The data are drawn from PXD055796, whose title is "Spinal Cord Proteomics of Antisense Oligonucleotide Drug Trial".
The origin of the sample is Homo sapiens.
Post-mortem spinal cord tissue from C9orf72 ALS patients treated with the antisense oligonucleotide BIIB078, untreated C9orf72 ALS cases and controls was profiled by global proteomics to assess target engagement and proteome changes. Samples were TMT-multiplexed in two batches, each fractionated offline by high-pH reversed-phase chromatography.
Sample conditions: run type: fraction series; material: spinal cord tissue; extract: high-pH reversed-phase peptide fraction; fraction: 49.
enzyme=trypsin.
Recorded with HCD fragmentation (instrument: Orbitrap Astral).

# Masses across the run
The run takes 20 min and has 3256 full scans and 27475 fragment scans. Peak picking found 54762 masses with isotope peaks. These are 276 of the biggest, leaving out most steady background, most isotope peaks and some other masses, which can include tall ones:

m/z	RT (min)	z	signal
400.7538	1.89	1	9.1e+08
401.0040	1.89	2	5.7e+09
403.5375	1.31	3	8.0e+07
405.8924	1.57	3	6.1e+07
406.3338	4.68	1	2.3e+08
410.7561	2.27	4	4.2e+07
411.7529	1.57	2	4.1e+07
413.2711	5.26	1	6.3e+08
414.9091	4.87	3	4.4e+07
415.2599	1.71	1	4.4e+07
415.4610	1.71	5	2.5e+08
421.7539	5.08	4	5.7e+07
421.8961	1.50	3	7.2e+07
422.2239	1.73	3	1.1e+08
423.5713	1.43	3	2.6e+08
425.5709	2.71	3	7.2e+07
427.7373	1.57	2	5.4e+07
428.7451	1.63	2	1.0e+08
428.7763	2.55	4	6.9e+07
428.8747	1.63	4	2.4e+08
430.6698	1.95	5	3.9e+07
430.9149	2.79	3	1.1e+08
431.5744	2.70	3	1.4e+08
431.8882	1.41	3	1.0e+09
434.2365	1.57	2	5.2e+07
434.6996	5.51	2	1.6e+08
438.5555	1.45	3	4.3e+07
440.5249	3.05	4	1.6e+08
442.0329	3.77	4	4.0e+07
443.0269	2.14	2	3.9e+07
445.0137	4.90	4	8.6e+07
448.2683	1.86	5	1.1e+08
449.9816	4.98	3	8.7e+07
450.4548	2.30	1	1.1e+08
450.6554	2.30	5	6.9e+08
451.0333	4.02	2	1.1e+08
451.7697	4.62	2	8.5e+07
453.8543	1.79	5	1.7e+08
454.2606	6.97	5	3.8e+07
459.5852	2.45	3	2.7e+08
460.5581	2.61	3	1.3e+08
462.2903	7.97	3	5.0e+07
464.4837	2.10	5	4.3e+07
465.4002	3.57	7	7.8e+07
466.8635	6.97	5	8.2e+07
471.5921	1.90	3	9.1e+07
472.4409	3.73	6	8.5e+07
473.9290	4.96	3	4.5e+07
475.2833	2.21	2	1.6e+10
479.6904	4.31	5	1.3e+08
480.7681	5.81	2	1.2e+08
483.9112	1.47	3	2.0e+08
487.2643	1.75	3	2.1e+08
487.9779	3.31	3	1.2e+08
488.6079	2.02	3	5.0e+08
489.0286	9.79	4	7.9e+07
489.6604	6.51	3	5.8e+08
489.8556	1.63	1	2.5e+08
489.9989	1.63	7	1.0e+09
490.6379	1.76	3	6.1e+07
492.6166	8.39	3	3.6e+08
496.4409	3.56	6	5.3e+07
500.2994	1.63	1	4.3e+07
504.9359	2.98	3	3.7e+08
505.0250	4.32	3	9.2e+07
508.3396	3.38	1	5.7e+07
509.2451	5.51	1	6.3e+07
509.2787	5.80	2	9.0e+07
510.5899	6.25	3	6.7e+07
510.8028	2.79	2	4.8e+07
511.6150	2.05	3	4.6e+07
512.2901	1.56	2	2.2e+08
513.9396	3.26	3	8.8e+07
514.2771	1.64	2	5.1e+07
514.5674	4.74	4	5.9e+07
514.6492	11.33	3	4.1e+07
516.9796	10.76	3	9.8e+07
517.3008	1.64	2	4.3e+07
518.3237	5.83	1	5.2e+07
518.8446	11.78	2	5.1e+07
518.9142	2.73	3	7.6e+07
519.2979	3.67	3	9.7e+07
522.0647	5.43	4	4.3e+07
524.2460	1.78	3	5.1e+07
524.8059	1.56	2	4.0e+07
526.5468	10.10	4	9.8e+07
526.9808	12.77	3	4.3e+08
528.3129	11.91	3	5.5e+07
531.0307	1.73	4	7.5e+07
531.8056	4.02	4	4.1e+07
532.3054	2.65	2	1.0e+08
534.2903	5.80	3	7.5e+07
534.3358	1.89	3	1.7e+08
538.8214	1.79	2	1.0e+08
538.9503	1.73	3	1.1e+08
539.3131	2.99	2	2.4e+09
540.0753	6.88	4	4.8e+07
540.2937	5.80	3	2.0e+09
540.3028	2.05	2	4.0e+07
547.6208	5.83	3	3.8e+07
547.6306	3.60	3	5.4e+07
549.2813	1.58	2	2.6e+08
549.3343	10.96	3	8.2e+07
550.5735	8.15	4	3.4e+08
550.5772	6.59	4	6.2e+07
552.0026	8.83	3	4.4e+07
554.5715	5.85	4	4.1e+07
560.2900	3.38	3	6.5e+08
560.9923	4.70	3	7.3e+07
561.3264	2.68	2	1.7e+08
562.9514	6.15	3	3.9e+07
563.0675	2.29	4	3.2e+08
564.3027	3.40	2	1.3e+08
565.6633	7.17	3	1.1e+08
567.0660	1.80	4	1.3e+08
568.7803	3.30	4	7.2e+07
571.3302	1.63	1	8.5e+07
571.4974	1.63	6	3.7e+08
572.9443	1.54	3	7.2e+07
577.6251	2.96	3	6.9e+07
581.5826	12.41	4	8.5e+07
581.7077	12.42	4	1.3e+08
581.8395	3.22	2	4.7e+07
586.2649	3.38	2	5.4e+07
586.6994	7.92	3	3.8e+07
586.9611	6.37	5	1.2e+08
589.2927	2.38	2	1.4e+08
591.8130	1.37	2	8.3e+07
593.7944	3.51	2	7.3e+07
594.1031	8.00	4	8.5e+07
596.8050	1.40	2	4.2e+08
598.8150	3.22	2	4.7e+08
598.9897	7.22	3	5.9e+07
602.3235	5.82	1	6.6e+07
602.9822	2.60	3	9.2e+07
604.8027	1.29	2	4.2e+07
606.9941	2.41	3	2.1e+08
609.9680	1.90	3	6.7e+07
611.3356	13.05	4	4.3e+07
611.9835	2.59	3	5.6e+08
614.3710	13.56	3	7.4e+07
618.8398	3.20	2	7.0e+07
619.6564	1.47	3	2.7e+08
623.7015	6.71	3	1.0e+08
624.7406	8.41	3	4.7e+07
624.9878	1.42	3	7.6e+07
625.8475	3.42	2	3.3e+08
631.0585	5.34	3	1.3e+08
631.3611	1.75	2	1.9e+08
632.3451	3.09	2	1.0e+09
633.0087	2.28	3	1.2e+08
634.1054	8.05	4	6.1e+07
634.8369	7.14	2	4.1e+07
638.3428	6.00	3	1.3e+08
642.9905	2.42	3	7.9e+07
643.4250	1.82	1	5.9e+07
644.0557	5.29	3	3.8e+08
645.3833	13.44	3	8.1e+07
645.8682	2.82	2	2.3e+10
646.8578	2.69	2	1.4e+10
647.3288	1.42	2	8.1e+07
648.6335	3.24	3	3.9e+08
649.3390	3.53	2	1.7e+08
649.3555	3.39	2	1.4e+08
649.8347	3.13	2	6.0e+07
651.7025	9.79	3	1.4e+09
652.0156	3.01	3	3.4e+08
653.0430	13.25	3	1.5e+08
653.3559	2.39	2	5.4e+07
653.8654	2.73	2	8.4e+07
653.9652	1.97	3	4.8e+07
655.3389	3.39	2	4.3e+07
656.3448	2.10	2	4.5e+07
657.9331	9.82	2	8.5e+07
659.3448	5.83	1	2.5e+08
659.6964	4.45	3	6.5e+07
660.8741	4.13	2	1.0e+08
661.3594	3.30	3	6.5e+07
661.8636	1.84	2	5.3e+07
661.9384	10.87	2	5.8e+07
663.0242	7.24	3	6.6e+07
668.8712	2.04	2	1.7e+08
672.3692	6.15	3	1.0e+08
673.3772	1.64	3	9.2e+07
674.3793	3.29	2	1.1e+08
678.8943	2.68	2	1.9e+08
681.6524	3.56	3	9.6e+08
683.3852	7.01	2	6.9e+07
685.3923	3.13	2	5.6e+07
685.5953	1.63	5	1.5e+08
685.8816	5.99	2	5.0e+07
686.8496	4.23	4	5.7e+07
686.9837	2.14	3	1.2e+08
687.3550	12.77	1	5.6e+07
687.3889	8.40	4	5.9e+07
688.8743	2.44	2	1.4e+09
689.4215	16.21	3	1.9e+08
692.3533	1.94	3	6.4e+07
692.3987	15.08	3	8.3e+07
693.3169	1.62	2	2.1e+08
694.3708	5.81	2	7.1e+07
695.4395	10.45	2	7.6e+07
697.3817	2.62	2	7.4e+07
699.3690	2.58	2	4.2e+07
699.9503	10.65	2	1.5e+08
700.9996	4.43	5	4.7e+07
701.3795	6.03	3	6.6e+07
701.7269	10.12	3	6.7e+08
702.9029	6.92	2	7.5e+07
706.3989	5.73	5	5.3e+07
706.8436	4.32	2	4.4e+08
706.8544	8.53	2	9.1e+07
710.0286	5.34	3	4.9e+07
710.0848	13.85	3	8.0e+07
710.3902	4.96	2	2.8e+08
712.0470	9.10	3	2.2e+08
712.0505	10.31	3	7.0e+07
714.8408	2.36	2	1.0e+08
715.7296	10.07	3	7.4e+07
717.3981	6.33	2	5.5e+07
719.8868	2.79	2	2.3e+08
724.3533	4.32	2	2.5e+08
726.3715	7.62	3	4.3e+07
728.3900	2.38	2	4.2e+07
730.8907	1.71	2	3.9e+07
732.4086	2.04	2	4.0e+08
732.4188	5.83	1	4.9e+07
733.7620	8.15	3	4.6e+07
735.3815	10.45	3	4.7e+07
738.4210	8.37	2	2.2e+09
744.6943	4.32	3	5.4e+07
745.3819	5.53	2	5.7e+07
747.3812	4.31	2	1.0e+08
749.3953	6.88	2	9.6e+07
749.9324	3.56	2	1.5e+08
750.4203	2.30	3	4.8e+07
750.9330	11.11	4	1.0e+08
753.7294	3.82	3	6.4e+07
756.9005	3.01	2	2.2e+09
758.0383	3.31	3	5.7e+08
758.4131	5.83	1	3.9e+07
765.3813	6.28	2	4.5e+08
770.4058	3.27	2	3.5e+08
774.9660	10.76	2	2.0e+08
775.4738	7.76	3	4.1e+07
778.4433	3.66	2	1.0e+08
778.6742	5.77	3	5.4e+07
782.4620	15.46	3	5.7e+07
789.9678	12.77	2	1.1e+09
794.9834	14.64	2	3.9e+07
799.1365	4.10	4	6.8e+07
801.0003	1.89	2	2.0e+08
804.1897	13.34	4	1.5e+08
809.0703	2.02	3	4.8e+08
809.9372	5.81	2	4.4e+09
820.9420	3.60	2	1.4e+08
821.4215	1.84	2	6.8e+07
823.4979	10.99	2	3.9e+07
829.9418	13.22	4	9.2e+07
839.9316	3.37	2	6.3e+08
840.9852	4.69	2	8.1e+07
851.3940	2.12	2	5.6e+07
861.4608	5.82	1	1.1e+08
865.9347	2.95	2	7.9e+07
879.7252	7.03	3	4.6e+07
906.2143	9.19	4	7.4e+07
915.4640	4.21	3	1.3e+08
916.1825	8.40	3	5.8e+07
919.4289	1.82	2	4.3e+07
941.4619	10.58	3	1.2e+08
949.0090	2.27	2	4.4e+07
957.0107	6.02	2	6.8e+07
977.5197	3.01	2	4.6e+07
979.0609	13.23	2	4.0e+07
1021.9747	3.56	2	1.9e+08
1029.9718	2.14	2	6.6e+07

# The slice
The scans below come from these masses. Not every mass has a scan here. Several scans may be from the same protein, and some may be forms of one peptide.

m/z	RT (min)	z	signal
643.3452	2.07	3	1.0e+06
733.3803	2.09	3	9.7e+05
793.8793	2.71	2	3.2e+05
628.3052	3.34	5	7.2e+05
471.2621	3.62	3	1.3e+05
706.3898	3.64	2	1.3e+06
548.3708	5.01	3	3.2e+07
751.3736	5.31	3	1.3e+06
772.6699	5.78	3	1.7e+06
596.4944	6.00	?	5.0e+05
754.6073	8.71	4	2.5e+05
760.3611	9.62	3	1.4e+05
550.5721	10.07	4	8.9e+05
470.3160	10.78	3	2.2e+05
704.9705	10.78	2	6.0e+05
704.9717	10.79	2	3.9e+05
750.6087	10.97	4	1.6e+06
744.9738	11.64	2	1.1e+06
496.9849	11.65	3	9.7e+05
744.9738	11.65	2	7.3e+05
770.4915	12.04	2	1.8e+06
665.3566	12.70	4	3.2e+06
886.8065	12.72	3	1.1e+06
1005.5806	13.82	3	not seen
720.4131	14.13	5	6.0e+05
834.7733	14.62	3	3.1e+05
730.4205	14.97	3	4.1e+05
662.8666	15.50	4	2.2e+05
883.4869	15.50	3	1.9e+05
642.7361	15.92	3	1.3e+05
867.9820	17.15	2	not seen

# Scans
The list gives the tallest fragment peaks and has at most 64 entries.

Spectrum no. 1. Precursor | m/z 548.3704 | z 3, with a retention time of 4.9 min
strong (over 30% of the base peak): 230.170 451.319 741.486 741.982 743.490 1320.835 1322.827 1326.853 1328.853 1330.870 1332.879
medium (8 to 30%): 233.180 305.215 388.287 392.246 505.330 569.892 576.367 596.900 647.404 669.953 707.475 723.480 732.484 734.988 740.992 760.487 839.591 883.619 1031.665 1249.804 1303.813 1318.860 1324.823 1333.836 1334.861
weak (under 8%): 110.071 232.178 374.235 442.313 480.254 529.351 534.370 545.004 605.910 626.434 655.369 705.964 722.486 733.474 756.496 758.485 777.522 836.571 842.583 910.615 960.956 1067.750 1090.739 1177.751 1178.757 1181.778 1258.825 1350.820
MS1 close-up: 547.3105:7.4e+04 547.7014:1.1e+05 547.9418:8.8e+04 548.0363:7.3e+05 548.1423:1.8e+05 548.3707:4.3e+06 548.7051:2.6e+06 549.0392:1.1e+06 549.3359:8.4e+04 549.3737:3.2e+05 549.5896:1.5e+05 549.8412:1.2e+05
Peak assignments: 451.319 y1; 883.619 y2; 442.313 y2^2+; 1067.750 y4; 534.370 y4^2+; 569.892 y5^2+; 626.434 y6^2+; 392.246 b1; 505.330 b2; 576.367 b3; 647.404 b4; 760.487 b5; 596.900 b6^2+; 305.215 cleaved tag
Possible sequences:
- [TMTpro]-SLAALK[TMTpro]K[TMTpro] (confidence 99%)
From: Histone H1.4 (H1-4, P10412) (or a close relative)

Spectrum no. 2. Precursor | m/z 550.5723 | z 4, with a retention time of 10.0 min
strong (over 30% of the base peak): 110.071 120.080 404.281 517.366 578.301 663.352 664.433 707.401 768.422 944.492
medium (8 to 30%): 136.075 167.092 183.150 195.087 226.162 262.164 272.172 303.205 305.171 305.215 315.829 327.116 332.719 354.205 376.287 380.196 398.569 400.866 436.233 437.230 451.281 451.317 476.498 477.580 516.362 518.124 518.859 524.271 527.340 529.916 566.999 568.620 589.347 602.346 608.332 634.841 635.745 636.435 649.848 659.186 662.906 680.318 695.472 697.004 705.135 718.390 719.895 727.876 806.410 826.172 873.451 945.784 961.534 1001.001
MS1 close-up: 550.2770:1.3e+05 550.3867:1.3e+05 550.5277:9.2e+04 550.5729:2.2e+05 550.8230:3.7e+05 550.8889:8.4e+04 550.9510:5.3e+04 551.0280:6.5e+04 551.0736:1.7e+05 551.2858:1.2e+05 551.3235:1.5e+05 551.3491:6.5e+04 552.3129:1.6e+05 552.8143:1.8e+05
Peak assignments: 272.172 y2; 527.340 y4; 578.301 y10^2+; 634.841 y11^2+; 663.352 y12^2+; 719.895 y13^2+; 768.422 y14^2+; 404.281 b1; 517.366 b2; 664.433 b3; 873.451 y7-17; 437.230 y7-17^2+; 944.492 y8-17; 376.287 a1; 636.435 a3; 167.092 GH-28 internal; 195.087 GH internal; 110.071 H immonium; 120.080 F immonium; 136.075 Y immonium; 305.215 cleaved tag
Possible sequences:
- [TMTpro]-VLFPLGLGHAAEYVRPR (confidence 99%)
From: Ubiquinone biosynthesis monooxygenase COQ6, mitochondrial (COQ6, Q9Y2Z9)

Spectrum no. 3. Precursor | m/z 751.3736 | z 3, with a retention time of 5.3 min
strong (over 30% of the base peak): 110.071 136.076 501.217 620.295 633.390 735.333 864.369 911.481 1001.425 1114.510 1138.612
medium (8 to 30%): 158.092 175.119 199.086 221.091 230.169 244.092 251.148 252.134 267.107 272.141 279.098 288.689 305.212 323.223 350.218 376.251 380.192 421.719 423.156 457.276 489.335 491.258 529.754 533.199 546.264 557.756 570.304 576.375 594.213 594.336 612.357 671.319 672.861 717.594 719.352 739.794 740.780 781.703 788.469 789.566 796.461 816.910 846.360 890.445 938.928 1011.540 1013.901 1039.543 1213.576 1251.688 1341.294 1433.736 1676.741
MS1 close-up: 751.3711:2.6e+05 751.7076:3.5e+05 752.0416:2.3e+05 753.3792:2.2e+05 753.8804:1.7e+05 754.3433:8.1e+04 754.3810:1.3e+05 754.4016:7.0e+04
Peak assignments: 175.119 y1; 491.258 y4; 620.295 y5; 735.333 y6; 864.369 y7; 1001.425 y8; 501.217 y8^2+; 1114.510 y9; 557.756 y9^2+; 1213.576 y10; 671.319 y11^2+; 1676.741 y14; 938.928 y16^2+; 376.251 b1; 489.335 b2; 576.375 b3; 633.390 b4; 796.461 b5; 911.481 b6; 1039.543 b7; 1138.612 b8; 1251.688 b9; 816.910 b12^2+; 158.092 y1-17; 846.360 y7-18; 1011.540 a7; 221.091 GY internal; 244.092 DQ internal; 251.148 LH internal; 267.107 HE internal; 279.098 YD internal; 350.218 VLH internal; 380.192 LHE internal; 110.071 H immonium; 136.076 Y immonium; 305.212 cleaved tag
Possible sequences:
- [TMTpro]-ALSGYDQVLHEDETTNR (confidence 99%)
From: Guanine nucleotide-binding protein G(o) subunit alpha (GNAO1, P09471)

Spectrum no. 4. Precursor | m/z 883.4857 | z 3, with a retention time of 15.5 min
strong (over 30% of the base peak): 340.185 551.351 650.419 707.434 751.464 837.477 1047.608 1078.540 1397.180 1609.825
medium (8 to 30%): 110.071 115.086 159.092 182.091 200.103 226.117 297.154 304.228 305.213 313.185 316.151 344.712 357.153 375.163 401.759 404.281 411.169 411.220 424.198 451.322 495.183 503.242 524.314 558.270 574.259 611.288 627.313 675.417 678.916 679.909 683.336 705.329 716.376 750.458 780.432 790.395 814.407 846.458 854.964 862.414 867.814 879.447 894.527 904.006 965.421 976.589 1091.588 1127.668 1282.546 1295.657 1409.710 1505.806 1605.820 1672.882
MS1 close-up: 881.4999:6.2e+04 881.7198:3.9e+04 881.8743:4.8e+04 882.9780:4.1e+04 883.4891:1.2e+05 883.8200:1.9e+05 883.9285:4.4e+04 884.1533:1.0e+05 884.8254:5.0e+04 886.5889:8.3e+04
Peak assignments: 716.376 y6; 879.447 y7; 1078.540 y9; 1672.882 y15; 404.281 b1; 551.351 b2; 650.419 b3; 751.464 b4; 976.589 b6; 1047.608 b7; 862.414 y7-17; 297.154 PQA internal; 313.185 AIQ internal; 340.185 PLE internal; 411.220 APLE internal; 110.071 H immonium; 305.213 cleaved tag
Possible sequences:
- [TMTpro]-VFVTPQAPLEAIQAYLAGHYR (confidence 90%)
From: E3 ubiquitin-protein ligase RNF213 (RNF213, Q63HN8)

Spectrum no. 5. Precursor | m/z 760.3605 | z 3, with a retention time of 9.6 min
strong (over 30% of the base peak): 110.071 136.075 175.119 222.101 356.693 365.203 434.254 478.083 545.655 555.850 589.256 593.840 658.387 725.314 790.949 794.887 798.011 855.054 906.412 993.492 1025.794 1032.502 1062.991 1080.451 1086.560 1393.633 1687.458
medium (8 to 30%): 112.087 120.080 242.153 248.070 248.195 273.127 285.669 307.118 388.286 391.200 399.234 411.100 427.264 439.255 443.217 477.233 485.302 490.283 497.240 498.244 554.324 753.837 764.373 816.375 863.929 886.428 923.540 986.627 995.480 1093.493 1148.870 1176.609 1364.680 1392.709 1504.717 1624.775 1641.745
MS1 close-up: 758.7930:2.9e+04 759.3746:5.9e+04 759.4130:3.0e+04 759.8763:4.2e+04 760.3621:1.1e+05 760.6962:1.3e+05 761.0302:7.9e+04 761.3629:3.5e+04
Peak assignments: 175.119 y1; 658.387 y5; 1393.633 y11; 434.254 b1; 886.428 b4; 589.256 b6^2+; 753.837 b9^2+; 399.234 y3-17; 1641.745 y13-18; 110.071 H immonium; 112.087 R-17 immonium
Possible sequences:
- [TMTpro]-EWHEC[Carbamidomethyl]MTLDDLEQLR (confidence 90%)
From: DNA ligase 4 (LIG4, P49917)

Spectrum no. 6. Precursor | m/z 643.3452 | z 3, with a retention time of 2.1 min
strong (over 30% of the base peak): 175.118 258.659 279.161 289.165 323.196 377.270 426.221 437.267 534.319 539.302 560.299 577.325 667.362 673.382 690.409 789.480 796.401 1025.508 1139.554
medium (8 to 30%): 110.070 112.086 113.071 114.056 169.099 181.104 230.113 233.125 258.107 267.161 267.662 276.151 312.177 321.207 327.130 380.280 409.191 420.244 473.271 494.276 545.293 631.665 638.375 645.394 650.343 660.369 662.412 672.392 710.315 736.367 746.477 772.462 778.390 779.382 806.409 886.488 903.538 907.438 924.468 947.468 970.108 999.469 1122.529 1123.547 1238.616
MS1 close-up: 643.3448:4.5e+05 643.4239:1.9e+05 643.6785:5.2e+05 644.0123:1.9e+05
Peak assignments: 175.118 y1; 312.177 y2; 426.221 y3; 539.302 y4; 667.362 y5; 796.401 y6; 924.468 y7; 1025.508 y8; 1139.554 y9; 1238.616 y10; 420.244 b1; 577.325 b2; 289.165 b2^2+; 690.409 b3; 789.480 b4; 409.191 y3-17; 650.343 y5-17; 778.390 y6-18; 779.382 y6-17; 907.438 y7-17; 1122.529 y9-17; 560.299 b2-17; 672.392 b3-18; 673.382 b3-17; 772.462 b4-17; 886.488 b5-17; 494.276 b6-17^2+; 662.412 a3; 230.113 TQ internal; 258.107 QE internal; 110.070 H immonium; 112.086 R-17 immonium
Possible sequences:
- [TMTpro]-DR[Deamidated]IVNTQEQLNHR (confidence 90%)
From: Spectrin beta chain, non-erythrocytic 2 (SPTBN2, O15020)

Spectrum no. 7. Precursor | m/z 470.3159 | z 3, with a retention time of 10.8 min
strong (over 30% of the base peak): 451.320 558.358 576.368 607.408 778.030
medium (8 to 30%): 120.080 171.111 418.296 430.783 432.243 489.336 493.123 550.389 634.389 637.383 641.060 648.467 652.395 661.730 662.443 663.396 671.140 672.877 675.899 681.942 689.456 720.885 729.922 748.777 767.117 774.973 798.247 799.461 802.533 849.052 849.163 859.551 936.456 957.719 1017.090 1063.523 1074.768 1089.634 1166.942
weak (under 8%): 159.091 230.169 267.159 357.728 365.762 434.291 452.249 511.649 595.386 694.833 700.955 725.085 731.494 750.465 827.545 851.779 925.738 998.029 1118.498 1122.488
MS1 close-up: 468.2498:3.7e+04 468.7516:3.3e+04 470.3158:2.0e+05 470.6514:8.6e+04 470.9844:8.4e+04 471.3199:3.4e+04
Peak assignments: 451.320 y1; 550.389 y2; 607.408 y3; 418.296 b1; 489.336 b2; 576.368 b3; 689.456 b4; 802.533 b5; 859.551 b6; 434.291 y1-17; 558.358 b3-18
Possible sequences:
- [TMTpro]-LASIIGVK[TMTpro] (confidence 99%)
From: E3 ubiquitin-protein ligase MYCBP2 (MYCBP2, O75592)

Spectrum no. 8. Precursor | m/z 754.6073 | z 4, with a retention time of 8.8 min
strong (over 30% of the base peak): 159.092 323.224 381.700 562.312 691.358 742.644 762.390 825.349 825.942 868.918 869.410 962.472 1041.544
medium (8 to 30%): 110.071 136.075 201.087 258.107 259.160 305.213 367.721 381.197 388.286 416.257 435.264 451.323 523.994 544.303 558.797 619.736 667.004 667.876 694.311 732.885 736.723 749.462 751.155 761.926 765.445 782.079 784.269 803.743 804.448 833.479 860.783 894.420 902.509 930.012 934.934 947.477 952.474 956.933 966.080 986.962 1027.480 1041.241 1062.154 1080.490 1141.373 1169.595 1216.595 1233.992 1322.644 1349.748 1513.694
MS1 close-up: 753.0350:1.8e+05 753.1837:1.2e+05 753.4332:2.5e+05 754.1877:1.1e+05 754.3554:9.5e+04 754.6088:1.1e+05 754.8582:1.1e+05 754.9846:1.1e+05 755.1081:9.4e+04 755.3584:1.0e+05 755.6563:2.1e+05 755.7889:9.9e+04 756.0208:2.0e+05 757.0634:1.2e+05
Peak assignments: 451.323 y1; 765.445 y4; 868.918 y12^2+; 1027.480 y14^2+; 562.312 b3; 691.358 b4; 762.390 b5; 962.472 b7; 986.962 b15^2+; 544.303 b3-18; 110.071 H immonium; 159.092 W immonium; 305.213 cleaved tag
Possible sequences:
- [TMTpro]-DAAEAEAWMGEQELHMM[Oxidation]GQEK[TMTpro] (confidence 55%)
- [TMTpro]-DAAEAEAWMGEQELHM[Oxidation]MGQEK[TMTpro] (confidence 35%)
The doubt is over which residue is modified.
From: Spectrin beta chain, non-erythrocytic 2 (SPTBN2, O15020)

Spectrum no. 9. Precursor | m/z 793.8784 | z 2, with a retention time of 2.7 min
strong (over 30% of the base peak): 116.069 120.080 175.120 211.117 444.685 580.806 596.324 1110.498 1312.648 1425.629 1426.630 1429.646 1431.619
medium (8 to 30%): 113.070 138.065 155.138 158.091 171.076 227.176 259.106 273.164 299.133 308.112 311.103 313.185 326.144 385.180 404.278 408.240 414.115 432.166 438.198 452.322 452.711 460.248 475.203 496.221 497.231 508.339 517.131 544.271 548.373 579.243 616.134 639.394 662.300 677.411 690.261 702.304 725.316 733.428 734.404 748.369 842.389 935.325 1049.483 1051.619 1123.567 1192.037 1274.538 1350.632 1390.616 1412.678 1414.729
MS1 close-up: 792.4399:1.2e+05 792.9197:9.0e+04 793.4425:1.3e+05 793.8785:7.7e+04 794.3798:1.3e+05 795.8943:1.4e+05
Peak assignments: 175.120 y1; 725.316 y5; 1110.498 y9; 734.404 b5; 158.091 y1-17; 579.243 y4-17; 120.080 F immonium
Possible sequences:
- [TMTpro]-GDSGIQEC[Carbamidomethyl]FNR (confidence 50%)
From: Guanine nucleotide-binding protein G(o) subunit alpha (GNAO1, P09471), if the peptide is right

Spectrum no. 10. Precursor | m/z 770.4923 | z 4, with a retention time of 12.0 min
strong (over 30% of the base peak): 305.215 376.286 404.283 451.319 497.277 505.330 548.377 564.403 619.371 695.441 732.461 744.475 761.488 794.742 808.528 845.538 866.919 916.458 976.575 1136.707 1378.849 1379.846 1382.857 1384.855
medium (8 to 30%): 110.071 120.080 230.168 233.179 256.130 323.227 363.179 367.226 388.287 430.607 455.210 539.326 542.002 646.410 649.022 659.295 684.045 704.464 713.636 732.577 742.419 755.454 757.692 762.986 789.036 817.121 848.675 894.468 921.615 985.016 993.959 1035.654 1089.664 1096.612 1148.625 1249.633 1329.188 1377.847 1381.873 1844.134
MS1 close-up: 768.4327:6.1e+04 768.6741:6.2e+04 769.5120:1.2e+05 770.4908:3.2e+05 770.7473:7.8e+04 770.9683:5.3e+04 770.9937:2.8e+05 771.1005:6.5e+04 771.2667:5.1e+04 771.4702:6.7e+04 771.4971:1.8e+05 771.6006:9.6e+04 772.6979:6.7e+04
Peak assignments: nothing assigned
Possible sequences: no peptide assigned

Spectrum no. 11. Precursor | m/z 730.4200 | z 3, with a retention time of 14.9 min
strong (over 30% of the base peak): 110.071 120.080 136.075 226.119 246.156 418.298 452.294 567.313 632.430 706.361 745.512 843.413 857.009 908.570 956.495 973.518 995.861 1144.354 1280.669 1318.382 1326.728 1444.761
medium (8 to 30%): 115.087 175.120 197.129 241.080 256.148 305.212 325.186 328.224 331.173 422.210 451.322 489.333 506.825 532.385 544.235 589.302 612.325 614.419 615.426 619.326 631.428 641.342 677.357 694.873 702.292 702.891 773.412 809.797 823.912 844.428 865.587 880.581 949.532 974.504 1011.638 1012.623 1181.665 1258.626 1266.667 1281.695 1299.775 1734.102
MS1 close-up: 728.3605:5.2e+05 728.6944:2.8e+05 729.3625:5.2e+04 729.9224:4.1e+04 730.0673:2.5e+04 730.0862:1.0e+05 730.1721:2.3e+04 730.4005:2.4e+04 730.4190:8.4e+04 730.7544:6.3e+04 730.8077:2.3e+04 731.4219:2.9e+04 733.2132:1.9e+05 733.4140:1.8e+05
Peak assignments: 175.120 y1; 246.156 y2; 619.326 y5; 706.361 y6; 843.413 y7; 422.210 y7^2+; 956.495 y8; 1280.669 y11; 418.298 b1; 632.430 b3; 745.512 b4; 908.570 b5; 614.419 b3-18; 880.581 a5; 325.186 PQV internal; 328.224 LTI internal; 110.071 H immonium; 136.075 Y immonium; 305.212 cleaved tag; 615.426 b3-18 isotope
Possible sequences:
- [TMTpro]-ILTIYPQVLHSLMEAR as its M+1 isotope (confidence 99%)
From: E3 ubiquitin-protein ligase RNF213 (RNF213, Q63HN8)

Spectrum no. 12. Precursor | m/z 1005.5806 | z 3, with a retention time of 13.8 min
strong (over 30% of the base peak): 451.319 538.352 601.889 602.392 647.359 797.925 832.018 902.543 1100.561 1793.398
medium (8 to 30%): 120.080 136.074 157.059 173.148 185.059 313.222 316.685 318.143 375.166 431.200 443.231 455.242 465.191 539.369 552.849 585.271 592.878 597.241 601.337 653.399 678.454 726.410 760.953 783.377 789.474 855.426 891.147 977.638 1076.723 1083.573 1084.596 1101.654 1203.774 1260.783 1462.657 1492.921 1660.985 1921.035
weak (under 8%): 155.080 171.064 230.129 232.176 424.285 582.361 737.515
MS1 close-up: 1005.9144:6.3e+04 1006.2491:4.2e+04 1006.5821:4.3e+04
Peak assignments: 451.319 y1; 582.361 y2; 653.399 y3; 1083.573 y7; 737.515 b1; 552.849 b5^2+; 1203.774 b6; 602.392 b6^2+; 1260.783 b7; 760.953 b9^2+; 789.474 b10^2+; 902.543 b12^2+; 318.143 GPY internal; 375.166 GPYG internal; 120.080 F immonium; 136.074 Y immonium
Possible sequences:
- [TMTpro]-K[TMTpro]GPNVVGPYGLLQPFADAMK[TMTpro] (confidence 99%)
From: NADH-ubiquinone oxidoreductase chain 1 (MT-ND1, P03886)

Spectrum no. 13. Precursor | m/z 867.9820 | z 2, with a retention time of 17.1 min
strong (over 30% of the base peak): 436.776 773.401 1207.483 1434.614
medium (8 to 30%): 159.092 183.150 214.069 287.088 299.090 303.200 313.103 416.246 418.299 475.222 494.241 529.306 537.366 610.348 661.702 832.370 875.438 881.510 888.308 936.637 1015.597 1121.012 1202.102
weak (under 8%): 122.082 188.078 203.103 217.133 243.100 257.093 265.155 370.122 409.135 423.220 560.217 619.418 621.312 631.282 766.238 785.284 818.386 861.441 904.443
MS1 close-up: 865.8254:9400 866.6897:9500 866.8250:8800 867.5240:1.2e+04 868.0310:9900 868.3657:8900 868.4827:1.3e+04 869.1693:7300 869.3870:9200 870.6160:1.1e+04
Peak assignments: nothing assigned
Possible sequences: unknown

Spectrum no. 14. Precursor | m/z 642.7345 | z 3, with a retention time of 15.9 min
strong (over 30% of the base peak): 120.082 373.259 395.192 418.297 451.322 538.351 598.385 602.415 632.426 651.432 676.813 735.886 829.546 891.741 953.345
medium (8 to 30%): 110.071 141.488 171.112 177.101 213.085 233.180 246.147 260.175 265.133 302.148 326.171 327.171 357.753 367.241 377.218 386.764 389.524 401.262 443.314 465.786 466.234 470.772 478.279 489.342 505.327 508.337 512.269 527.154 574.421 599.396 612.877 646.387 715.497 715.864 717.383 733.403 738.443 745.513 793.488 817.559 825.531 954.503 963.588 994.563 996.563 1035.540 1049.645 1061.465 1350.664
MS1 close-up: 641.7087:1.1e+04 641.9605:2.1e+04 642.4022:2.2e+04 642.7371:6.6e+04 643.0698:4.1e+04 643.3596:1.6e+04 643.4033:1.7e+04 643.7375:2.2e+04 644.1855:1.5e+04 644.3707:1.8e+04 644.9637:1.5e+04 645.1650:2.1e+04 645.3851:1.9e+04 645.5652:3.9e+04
Peak assignments: 451.322 y1; 538.351 y2; 651.432 y3; 418.297 b1; 489.342 b2; 602.415 b3; 715.497 b4; 829.546 b6; 574.421 a3; 120.082 F immonium
Possible sequences:
- [TMTpro]-LALIGGLEGFLSK[TMTpro] (confidence 99%)
From: Pentatricopeptide repeat-containing protein 1, mitochondrial (PTCD1, O75127)

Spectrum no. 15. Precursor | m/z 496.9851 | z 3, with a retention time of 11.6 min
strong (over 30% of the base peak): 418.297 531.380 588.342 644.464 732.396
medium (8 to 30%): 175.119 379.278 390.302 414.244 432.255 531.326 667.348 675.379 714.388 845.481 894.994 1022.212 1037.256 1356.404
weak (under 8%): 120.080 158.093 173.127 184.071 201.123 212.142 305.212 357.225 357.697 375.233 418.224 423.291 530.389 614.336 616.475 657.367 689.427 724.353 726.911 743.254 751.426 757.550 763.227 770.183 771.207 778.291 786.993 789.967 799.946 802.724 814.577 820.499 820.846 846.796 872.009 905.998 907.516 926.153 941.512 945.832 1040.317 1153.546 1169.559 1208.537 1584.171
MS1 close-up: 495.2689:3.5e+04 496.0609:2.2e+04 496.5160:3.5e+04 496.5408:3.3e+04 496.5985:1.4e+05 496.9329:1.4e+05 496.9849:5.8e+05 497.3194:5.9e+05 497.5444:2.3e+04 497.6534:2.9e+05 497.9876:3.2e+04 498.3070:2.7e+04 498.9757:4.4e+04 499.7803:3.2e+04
Peak assignments: 175.119 y1; 375.233 y3; 432.255 y4; 531.326 y5; 588.342 y6; 675.379 y7; 732.396 y8; 845.481 y9; 418.297 b1; 531.380 b2; 644.464 b3; 757.550 b4; 814.577 b5; 158.093 y1-17; 357.225 y3-18; 414.244 y4-18; 657.367 y7-18; 714.388 y8-18; 357.697 y8-18^2+; 390.302 a1; 616.475 a3; 173.127 TV-28 internal; 201.123 TV internal; 305.212 cleaved tag
Possible sequences:
- [TMTpro]-LLLLGSGVGTVR (confidence 99%)
From: WD repeat-containing protein 91 (WDR91, A4D1P6)

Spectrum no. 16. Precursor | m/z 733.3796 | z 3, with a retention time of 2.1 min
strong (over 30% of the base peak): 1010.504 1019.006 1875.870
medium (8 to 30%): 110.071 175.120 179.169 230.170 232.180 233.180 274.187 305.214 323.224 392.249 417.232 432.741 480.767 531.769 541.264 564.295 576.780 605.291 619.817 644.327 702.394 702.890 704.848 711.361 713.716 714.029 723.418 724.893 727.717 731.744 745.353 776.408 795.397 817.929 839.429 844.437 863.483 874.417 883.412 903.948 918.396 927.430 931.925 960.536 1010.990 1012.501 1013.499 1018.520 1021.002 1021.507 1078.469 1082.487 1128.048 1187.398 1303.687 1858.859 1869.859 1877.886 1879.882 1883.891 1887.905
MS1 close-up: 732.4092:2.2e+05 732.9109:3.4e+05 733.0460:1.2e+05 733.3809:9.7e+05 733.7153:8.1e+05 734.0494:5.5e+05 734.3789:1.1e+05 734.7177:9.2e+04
Peak assignments: 863.483 y5; 960.536 y6; 480.767 y6^2+; 817.929 y12^2+; 903.948 y14^2+; 392.249 b1; 564.295 b3; 711.361 b4; 839.429 b5; 1082.487 b8; 619.817 b9^2+; 874.417 b14^2+; 727.717 parent-17^3+; 305.214 cleaved tag
Possible sequences:
- [TMTpro]-SGDFQGADRPGPEEK[TMTpro] (confidence 99%)
From: Capping protein-inhibiting regulator of actin dynamics (CRACD, Q6ZU35)

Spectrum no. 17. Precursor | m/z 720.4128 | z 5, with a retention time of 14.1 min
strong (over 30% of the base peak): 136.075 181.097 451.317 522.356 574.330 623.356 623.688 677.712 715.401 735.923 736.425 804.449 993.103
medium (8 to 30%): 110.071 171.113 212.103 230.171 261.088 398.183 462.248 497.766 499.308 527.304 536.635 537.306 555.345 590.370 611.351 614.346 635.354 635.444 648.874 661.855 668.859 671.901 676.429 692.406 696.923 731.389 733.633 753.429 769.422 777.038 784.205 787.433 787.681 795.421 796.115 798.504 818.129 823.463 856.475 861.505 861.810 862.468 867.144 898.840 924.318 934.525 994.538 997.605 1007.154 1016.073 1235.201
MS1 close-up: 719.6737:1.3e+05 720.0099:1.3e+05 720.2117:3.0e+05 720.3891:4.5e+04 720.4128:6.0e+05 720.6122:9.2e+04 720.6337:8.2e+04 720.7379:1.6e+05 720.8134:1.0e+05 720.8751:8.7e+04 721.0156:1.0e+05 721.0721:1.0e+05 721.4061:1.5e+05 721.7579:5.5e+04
Peak assignments: 451.317 y1; 522.356 y2; 635.444 y3; 798.504 y4; 590.370 b5^2+; 671.901 b6^2+; 735.923 b7^2+; 804.449 b8^2+; 536.635 b8^3+; 574.330 b9^3+; 934.525 b10^2+; 623.356 b10^3+; 1016.073 b11^2+; 677.712 b11^3+; 715.401 b12^3+; 661.855 y9-17^2+; 856.475 y12-17^2+; 1235.201 b15-17^2+; 212.103 NP internal; 537.306 LFYL internal; 110.071 H immonium; 136.075 Y immonium; 623.688 b10^3+ isotope; 736.425 b7^2+ isotope
Possible sequences:
- [TMTpro]-EK[TMTpro]LEAYQHLFYLLQTNPTYLAK[TMTpro] as its M+2 isotope (confidence 98%)
From: Ras GTPase-activating-like protein IQGAP1 (IQGAP1, P46940)

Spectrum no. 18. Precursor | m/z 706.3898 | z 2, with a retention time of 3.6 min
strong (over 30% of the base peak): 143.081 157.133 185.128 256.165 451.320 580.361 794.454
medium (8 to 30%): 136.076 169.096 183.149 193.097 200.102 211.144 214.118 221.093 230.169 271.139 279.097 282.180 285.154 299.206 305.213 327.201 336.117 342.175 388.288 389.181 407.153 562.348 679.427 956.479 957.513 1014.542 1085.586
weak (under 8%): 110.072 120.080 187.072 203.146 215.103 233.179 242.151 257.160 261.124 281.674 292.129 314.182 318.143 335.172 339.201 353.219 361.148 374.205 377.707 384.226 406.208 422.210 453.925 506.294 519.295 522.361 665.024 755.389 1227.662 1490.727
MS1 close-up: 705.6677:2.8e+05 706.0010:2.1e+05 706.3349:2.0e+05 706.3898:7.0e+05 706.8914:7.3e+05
Peak assignments: 451.320 y1; 580.361 y2; 679.427 y3; 794.454 y4; 957.513 y5; 1014.542 y6; 1085.586 y7; 1227.662 y9; 185.128 b2; 256.165 b3; 327.201 b4; 562.348 y2-18; 157.133 a2; 299.206 a4; 143.081 AA internal; 193.097 GY-28 internal; 200.102 AAG internal; 214.118 AAA internal; 215.103 DV internal; 221.093 GY internal; 271.139 AAAG internal; 279.097 YD internal; 292.129 AGY internal; 336.117 GYD internal; 407.153 AGYD internal; 136.076 Y immonium; 305.213 cleaved tag
Possible sequences:
- ALAAAGYDVEK[TMTpro] (confidence 99%)
From: Histone H1.4 (H1-4, P10412) (or a close relative)

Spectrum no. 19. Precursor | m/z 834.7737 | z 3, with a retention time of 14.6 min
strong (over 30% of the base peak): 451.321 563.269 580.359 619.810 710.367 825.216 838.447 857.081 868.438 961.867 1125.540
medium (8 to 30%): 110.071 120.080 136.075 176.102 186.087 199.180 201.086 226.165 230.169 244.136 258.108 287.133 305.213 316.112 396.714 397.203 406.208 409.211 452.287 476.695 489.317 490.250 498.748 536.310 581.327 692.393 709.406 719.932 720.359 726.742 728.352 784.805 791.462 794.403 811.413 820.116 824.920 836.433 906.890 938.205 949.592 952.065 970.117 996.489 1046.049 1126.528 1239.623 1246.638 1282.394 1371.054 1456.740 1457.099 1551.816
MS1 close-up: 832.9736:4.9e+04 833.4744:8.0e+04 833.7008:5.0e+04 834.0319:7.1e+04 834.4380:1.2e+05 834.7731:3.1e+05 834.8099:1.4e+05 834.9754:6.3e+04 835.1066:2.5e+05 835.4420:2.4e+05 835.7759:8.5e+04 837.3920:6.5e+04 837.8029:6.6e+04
Peak assignments: 451.321 y1; 226.165 y1^2+; 580.359 y2; 709.406 y3; 838.447 y4; 452.287 b1; 581.327 b2; 710.367 b3; 811.413 b4; 868.438 b5; 996.489 b6; 1125.540 b7; 1551.816 b11; 287.133 TGQ internal; 120.080 F immonium; 305.213 cleaved tag
Possible sequences:
- [TMTpro]-FEETGQELAELLEEEK[TMTpro] (confidence 99%)
From: ADP-ribosylation factor-like protein 3 (ARL3, P36405)

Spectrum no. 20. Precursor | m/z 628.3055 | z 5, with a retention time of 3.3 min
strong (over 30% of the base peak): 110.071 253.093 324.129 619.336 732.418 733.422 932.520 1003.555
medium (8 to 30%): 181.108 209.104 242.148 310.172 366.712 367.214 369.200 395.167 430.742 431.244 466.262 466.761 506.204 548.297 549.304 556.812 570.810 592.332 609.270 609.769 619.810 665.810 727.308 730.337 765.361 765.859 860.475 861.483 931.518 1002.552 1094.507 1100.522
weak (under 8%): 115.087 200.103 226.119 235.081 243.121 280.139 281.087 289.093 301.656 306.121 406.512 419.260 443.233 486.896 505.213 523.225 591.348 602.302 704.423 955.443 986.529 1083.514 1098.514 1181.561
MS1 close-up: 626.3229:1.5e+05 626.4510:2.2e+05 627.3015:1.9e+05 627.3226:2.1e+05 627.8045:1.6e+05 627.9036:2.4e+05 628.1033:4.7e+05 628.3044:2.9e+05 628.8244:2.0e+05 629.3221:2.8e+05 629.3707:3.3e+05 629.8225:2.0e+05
Peak assignments: 369.200 y3; 727.308 y6; 1181.561 y10; 602.302 b2; 301.656 b2^2+; 609.270 b7^2+; 406.512 b7^3+; 665.810 b8^2+; 486.896 b9^3+; 765.361 b10^2+; 110.071 H immonium; 609.769 b7^2+ isotope; 765.859 b10^2+ isotope
Possible sequences:
- [TMTpro]-HC[Carbamidomethyl]AYEHDIQALSPQVQQVQDDGHR as its M+2 isotope (confidence 25%)
From: Spectrin beta chain, non-erythrocytic 2 (SPTBN2, O15020), if the peptide is right

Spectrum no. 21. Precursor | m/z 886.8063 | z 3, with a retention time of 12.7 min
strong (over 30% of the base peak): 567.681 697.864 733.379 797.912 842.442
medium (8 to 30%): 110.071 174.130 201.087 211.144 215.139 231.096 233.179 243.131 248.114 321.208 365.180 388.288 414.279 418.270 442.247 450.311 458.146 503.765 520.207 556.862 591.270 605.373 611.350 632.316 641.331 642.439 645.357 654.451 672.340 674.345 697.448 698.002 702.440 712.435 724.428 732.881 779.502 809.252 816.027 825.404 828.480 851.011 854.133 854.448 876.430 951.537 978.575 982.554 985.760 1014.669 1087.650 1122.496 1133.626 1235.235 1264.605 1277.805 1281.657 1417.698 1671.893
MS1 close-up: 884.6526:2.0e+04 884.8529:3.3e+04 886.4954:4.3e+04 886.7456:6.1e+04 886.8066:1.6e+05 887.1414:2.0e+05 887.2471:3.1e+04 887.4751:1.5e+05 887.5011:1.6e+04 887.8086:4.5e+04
Peak assignments: 951.537 y5; 1281.657 b8; 641.331 b8^2+; 697.864 b9^2+; 733.379 b10^2+; 797.912 b11^2+; 854.448 b12^2+; 503.765 b6-18^2+; 1264.605 b8-17; 632.316 b8-18^2+
Possible sequences:
- [TMTpro]-RFEETGQELAELLEEEK[TMTpro] (confidence 90%)
From: ADP-ribosylation factor-like protein 3 (ARL3, P36405)

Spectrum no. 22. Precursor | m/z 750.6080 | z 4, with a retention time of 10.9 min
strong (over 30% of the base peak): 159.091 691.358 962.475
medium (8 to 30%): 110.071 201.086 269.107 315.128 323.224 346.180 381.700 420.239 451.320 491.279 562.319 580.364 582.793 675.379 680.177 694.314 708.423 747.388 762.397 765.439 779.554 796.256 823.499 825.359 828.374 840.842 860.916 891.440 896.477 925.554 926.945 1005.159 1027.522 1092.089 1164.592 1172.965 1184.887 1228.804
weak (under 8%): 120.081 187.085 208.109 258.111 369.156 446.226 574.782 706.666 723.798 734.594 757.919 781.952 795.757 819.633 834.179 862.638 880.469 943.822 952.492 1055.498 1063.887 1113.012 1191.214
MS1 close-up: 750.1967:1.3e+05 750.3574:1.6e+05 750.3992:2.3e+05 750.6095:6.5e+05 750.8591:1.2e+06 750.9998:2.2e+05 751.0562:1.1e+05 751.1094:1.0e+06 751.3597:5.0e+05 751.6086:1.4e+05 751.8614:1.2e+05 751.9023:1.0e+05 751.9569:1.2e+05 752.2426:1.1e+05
Peak assignments: 451.320 y1; 580.364 y2; 708.423 y3; 765.439 y4; 896.477 y5; 1027.522 y6; 1164.592 y7; 582.793 y7^2+; 860.916 y12^2+; 420.239 b1; 491.279 b2; 562.319 b3; 691.358 b4; 762.397 b5; 891.440 b6; 962.475 b7; 201.086 AE internal; 269.107 HM internal; 315.128 GEQ internal; 110.071 H immonium; 159.091 W immonium
Possible sequences:
- [TMTpro]-DAAEAEAWMGEQELHMMGQEK[TMTpro] (confidence 99%)
From: Spectrin beta chain, non-erythrocytic 2 (SPTBN2, O15020)

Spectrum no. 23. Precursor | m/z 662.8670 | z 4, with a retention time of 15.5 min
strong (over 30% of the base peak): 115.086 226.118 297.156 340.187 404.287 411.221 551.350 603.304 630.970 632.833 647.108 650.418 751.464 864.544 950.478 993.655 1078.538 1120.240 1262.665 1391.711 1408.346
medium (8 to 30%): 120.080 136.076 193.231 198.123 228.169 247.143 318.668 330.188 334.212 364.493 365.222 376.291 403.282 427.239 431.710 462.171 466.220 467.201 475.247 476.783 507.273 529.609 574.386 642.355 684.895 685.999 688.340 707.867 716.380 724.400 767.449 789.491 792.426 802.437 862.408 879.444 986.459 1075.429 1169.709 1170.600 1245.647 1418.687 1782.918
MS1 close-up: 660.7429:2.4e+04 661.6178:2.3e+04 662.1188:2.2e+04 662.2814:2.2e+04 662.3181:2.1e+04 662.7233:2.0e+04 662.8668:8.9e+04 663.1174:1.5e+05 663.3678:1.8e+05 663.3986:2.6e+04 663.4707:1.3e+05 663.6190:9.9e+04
Same neutral mass as scan 4, at another charge and at about the same time. Shared peaks include that scan's b1, b2, b3, b4, y6, y7 and y9.
Peak assignments: 475.247 y3; 603.304 y5; 716.380 y6; 879.444 y7; 950.478 y8; 1078.538 y9; 1262.665 y11; 1391.711 y12; 404.287 b1; 551.350 b2; 650.418 b3; 751.464 b4; 862.408 y7-17; 431.710 y7-17^2+; 1245.647 y11-17; 792.426 y14-18^2+; 1782.918 y16-18; 376.291 a1; 297.156 PQA internal; 340.187 PLE internal; 411.221 APLE internal; 120.080 F immonium; 136.076 Y immonium
Possible sequences:
- [TMTpro]-VFVTPQAPLEAIQAYLAGHYR (confidence 99%)
From: E3 ubiquitin-protein ligase RNF213 (RNF213, Q63HN8)

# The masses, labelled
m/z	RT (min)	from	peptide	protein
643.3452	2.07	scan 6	[TMTpro]-DR[Deamidated]IVNTQEQLNHR	SPTBN2
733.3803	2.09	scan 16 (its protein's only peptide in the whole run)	[TMTpro]-SGDFQGADRPGPEEK[TMTpro]	CRACD (rests on one peptide)
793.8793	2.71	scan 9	[TMTpro]-GDSGIQEC[Carbamidomethyl]FNR (uncertain)	GNAO1, if the peptide is right
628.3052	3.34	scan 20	[TMTpro]-HC[Carbamidomethyl]AYEHDIQALSPQVQQVQDDGHR as its M+2 isotope (only a guess)	SPTBN2, if the peptide is right
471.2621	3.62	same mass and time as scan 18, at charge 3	ALAAAGYDVEK[TMTpro]	H1-4 (or a close relative)
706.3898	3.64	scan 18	ALAAAGYDVEK[TMTpro]	H1-4 (or a close relative)
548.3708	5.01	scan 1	[TMTpro]-SLAALK[TMTpro]K[TMTpro]	H1-4 (or a close relative)
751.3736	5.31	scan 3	[TMTpro]-ALSGYDQVLHEDETTNR	GNAO1
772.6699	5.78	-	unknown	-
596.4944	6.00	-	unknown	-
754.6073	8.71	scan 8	[TMTpro]-DAAEAEAWMGEQELHMM[Oxidation]GQEK[TMTpro] (site uncertain)	SPTBN2
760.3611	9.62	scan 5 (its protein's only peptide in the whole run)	[TMTpro]-EWHEC[Carbamidomethyl]MTLDDLEQLR	LIG4 (rests on one peptide)
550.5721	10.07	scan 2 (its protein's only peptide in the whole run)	[TMTpro]-VLFPLGLGHAAEYVRPR	COQ6 (rests on one peptide)
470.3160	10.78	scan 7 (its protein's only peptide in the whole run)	[TMTpro]-LASIIGVK[TMTpro]	MYCBP2 (rests on one peptide)
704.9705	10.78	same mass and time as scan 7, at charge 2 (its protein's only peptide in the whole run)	[TMTpro]-LASIIGVK[TMTpro]	MYCBP2 (rests on one peptide)
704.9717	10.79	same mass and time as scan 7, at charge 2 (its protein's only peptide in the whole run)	[TMTpro]-LASIIGVK[TMTpro]	MYCBP2 (rests on one peptide)
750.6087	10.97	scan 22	[TMTpro]-DAAEAEAWMGEQELHMMGQEK[TMTpro]	SPTBN2
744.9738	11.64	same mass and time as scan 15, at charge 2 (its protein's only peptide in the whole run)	[TMTpro]-LLLLGSGVGTVR	WDR91 (rests on one peptide)
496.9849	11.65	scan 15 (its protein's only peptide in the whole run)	[TMTpro]-LLLLGSGVGTVR	WDR91 (rests on one peptide)
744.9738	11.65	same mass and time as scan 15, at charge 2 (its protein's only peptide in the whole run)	[TMTpro]-LLLLGSGVGTVR	WDR91 (rests on one peptide)
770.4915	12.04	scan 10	unknown	-
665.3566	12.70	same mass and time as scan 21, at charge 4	[TMTpro]-RFEETGQELAELLEEEK[TMTpro]	ARL3
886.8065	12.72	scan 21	[TMTpro]-RFEETGQELAELLEEEK[TMTpro]	ARL3
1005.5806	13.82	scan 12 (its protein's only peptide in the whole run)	[TMTpro]-K[TMTpro]GPNVVGPYGLLQPFADAMK[TMTpro]	MT-ND1 (rests on one peptide)
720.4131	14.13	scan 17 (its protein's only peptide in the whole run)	[TMTpro]-EK[TMTpro]LEAYQHLFYLLQTNPTYLAK[TMTpro] as its M+2 isotope	IQGAP1 (rests on one peptide)
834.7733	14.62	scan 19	[TMTpro]-FEETGQELAELLEEEK[TMTpro]	ARL3
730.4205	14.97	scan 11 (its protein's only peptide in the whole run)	[TMTpro]-ILTIYPQVLHSLMEAR as its M+1 isotope	RNF213 (rests on one peptide)
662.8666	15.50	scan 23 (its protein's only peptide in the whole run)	[TMTpro]-VFVTPQAPLEAIQAYLAGHYR	RNF213 (rests on one peptide)
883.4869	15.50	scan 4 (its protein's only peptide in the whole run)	[TMTpro]-VFVTPQAPLEAIQAYLAGHYR	RNF213 (rests on one peptide)
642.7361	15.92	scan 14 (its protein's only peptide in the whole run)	[TMTpro]-LALIGGLEGFLSK[TMTpro]	PTCD1 (rests on one peptide)
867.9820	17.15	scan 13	unknown	-

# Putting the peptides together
- Scans 1 and 18: 2 peptides of Histone H1.4 (H1-4, P10412). These scans cover residues 58-75 of its 219 residues. Each could also come from a close relative.
- Scans 4, 11 and 23: 2 peptides of E3 ubiquitin-protein ligase RNF213 (RNF213, Q63HN8). These scans cover residues 1948-1968 and 3831-3846 of its 5207 residues.
- Scans 6, 8 and 22: 2 peptides of Spectrin beta chain, non-erythrocytic 2 (SPTBN2, O15020). These scans cover residues 927-939 and 1596-1616 of its 2390 residues. Scan 20 may belong here too.
- Scans 19 and 21: 2 peptides of ADP-ribosylation factor-like protein 3 (ARL3, P36405). These scans cover residues 99-115 of its 182 residues.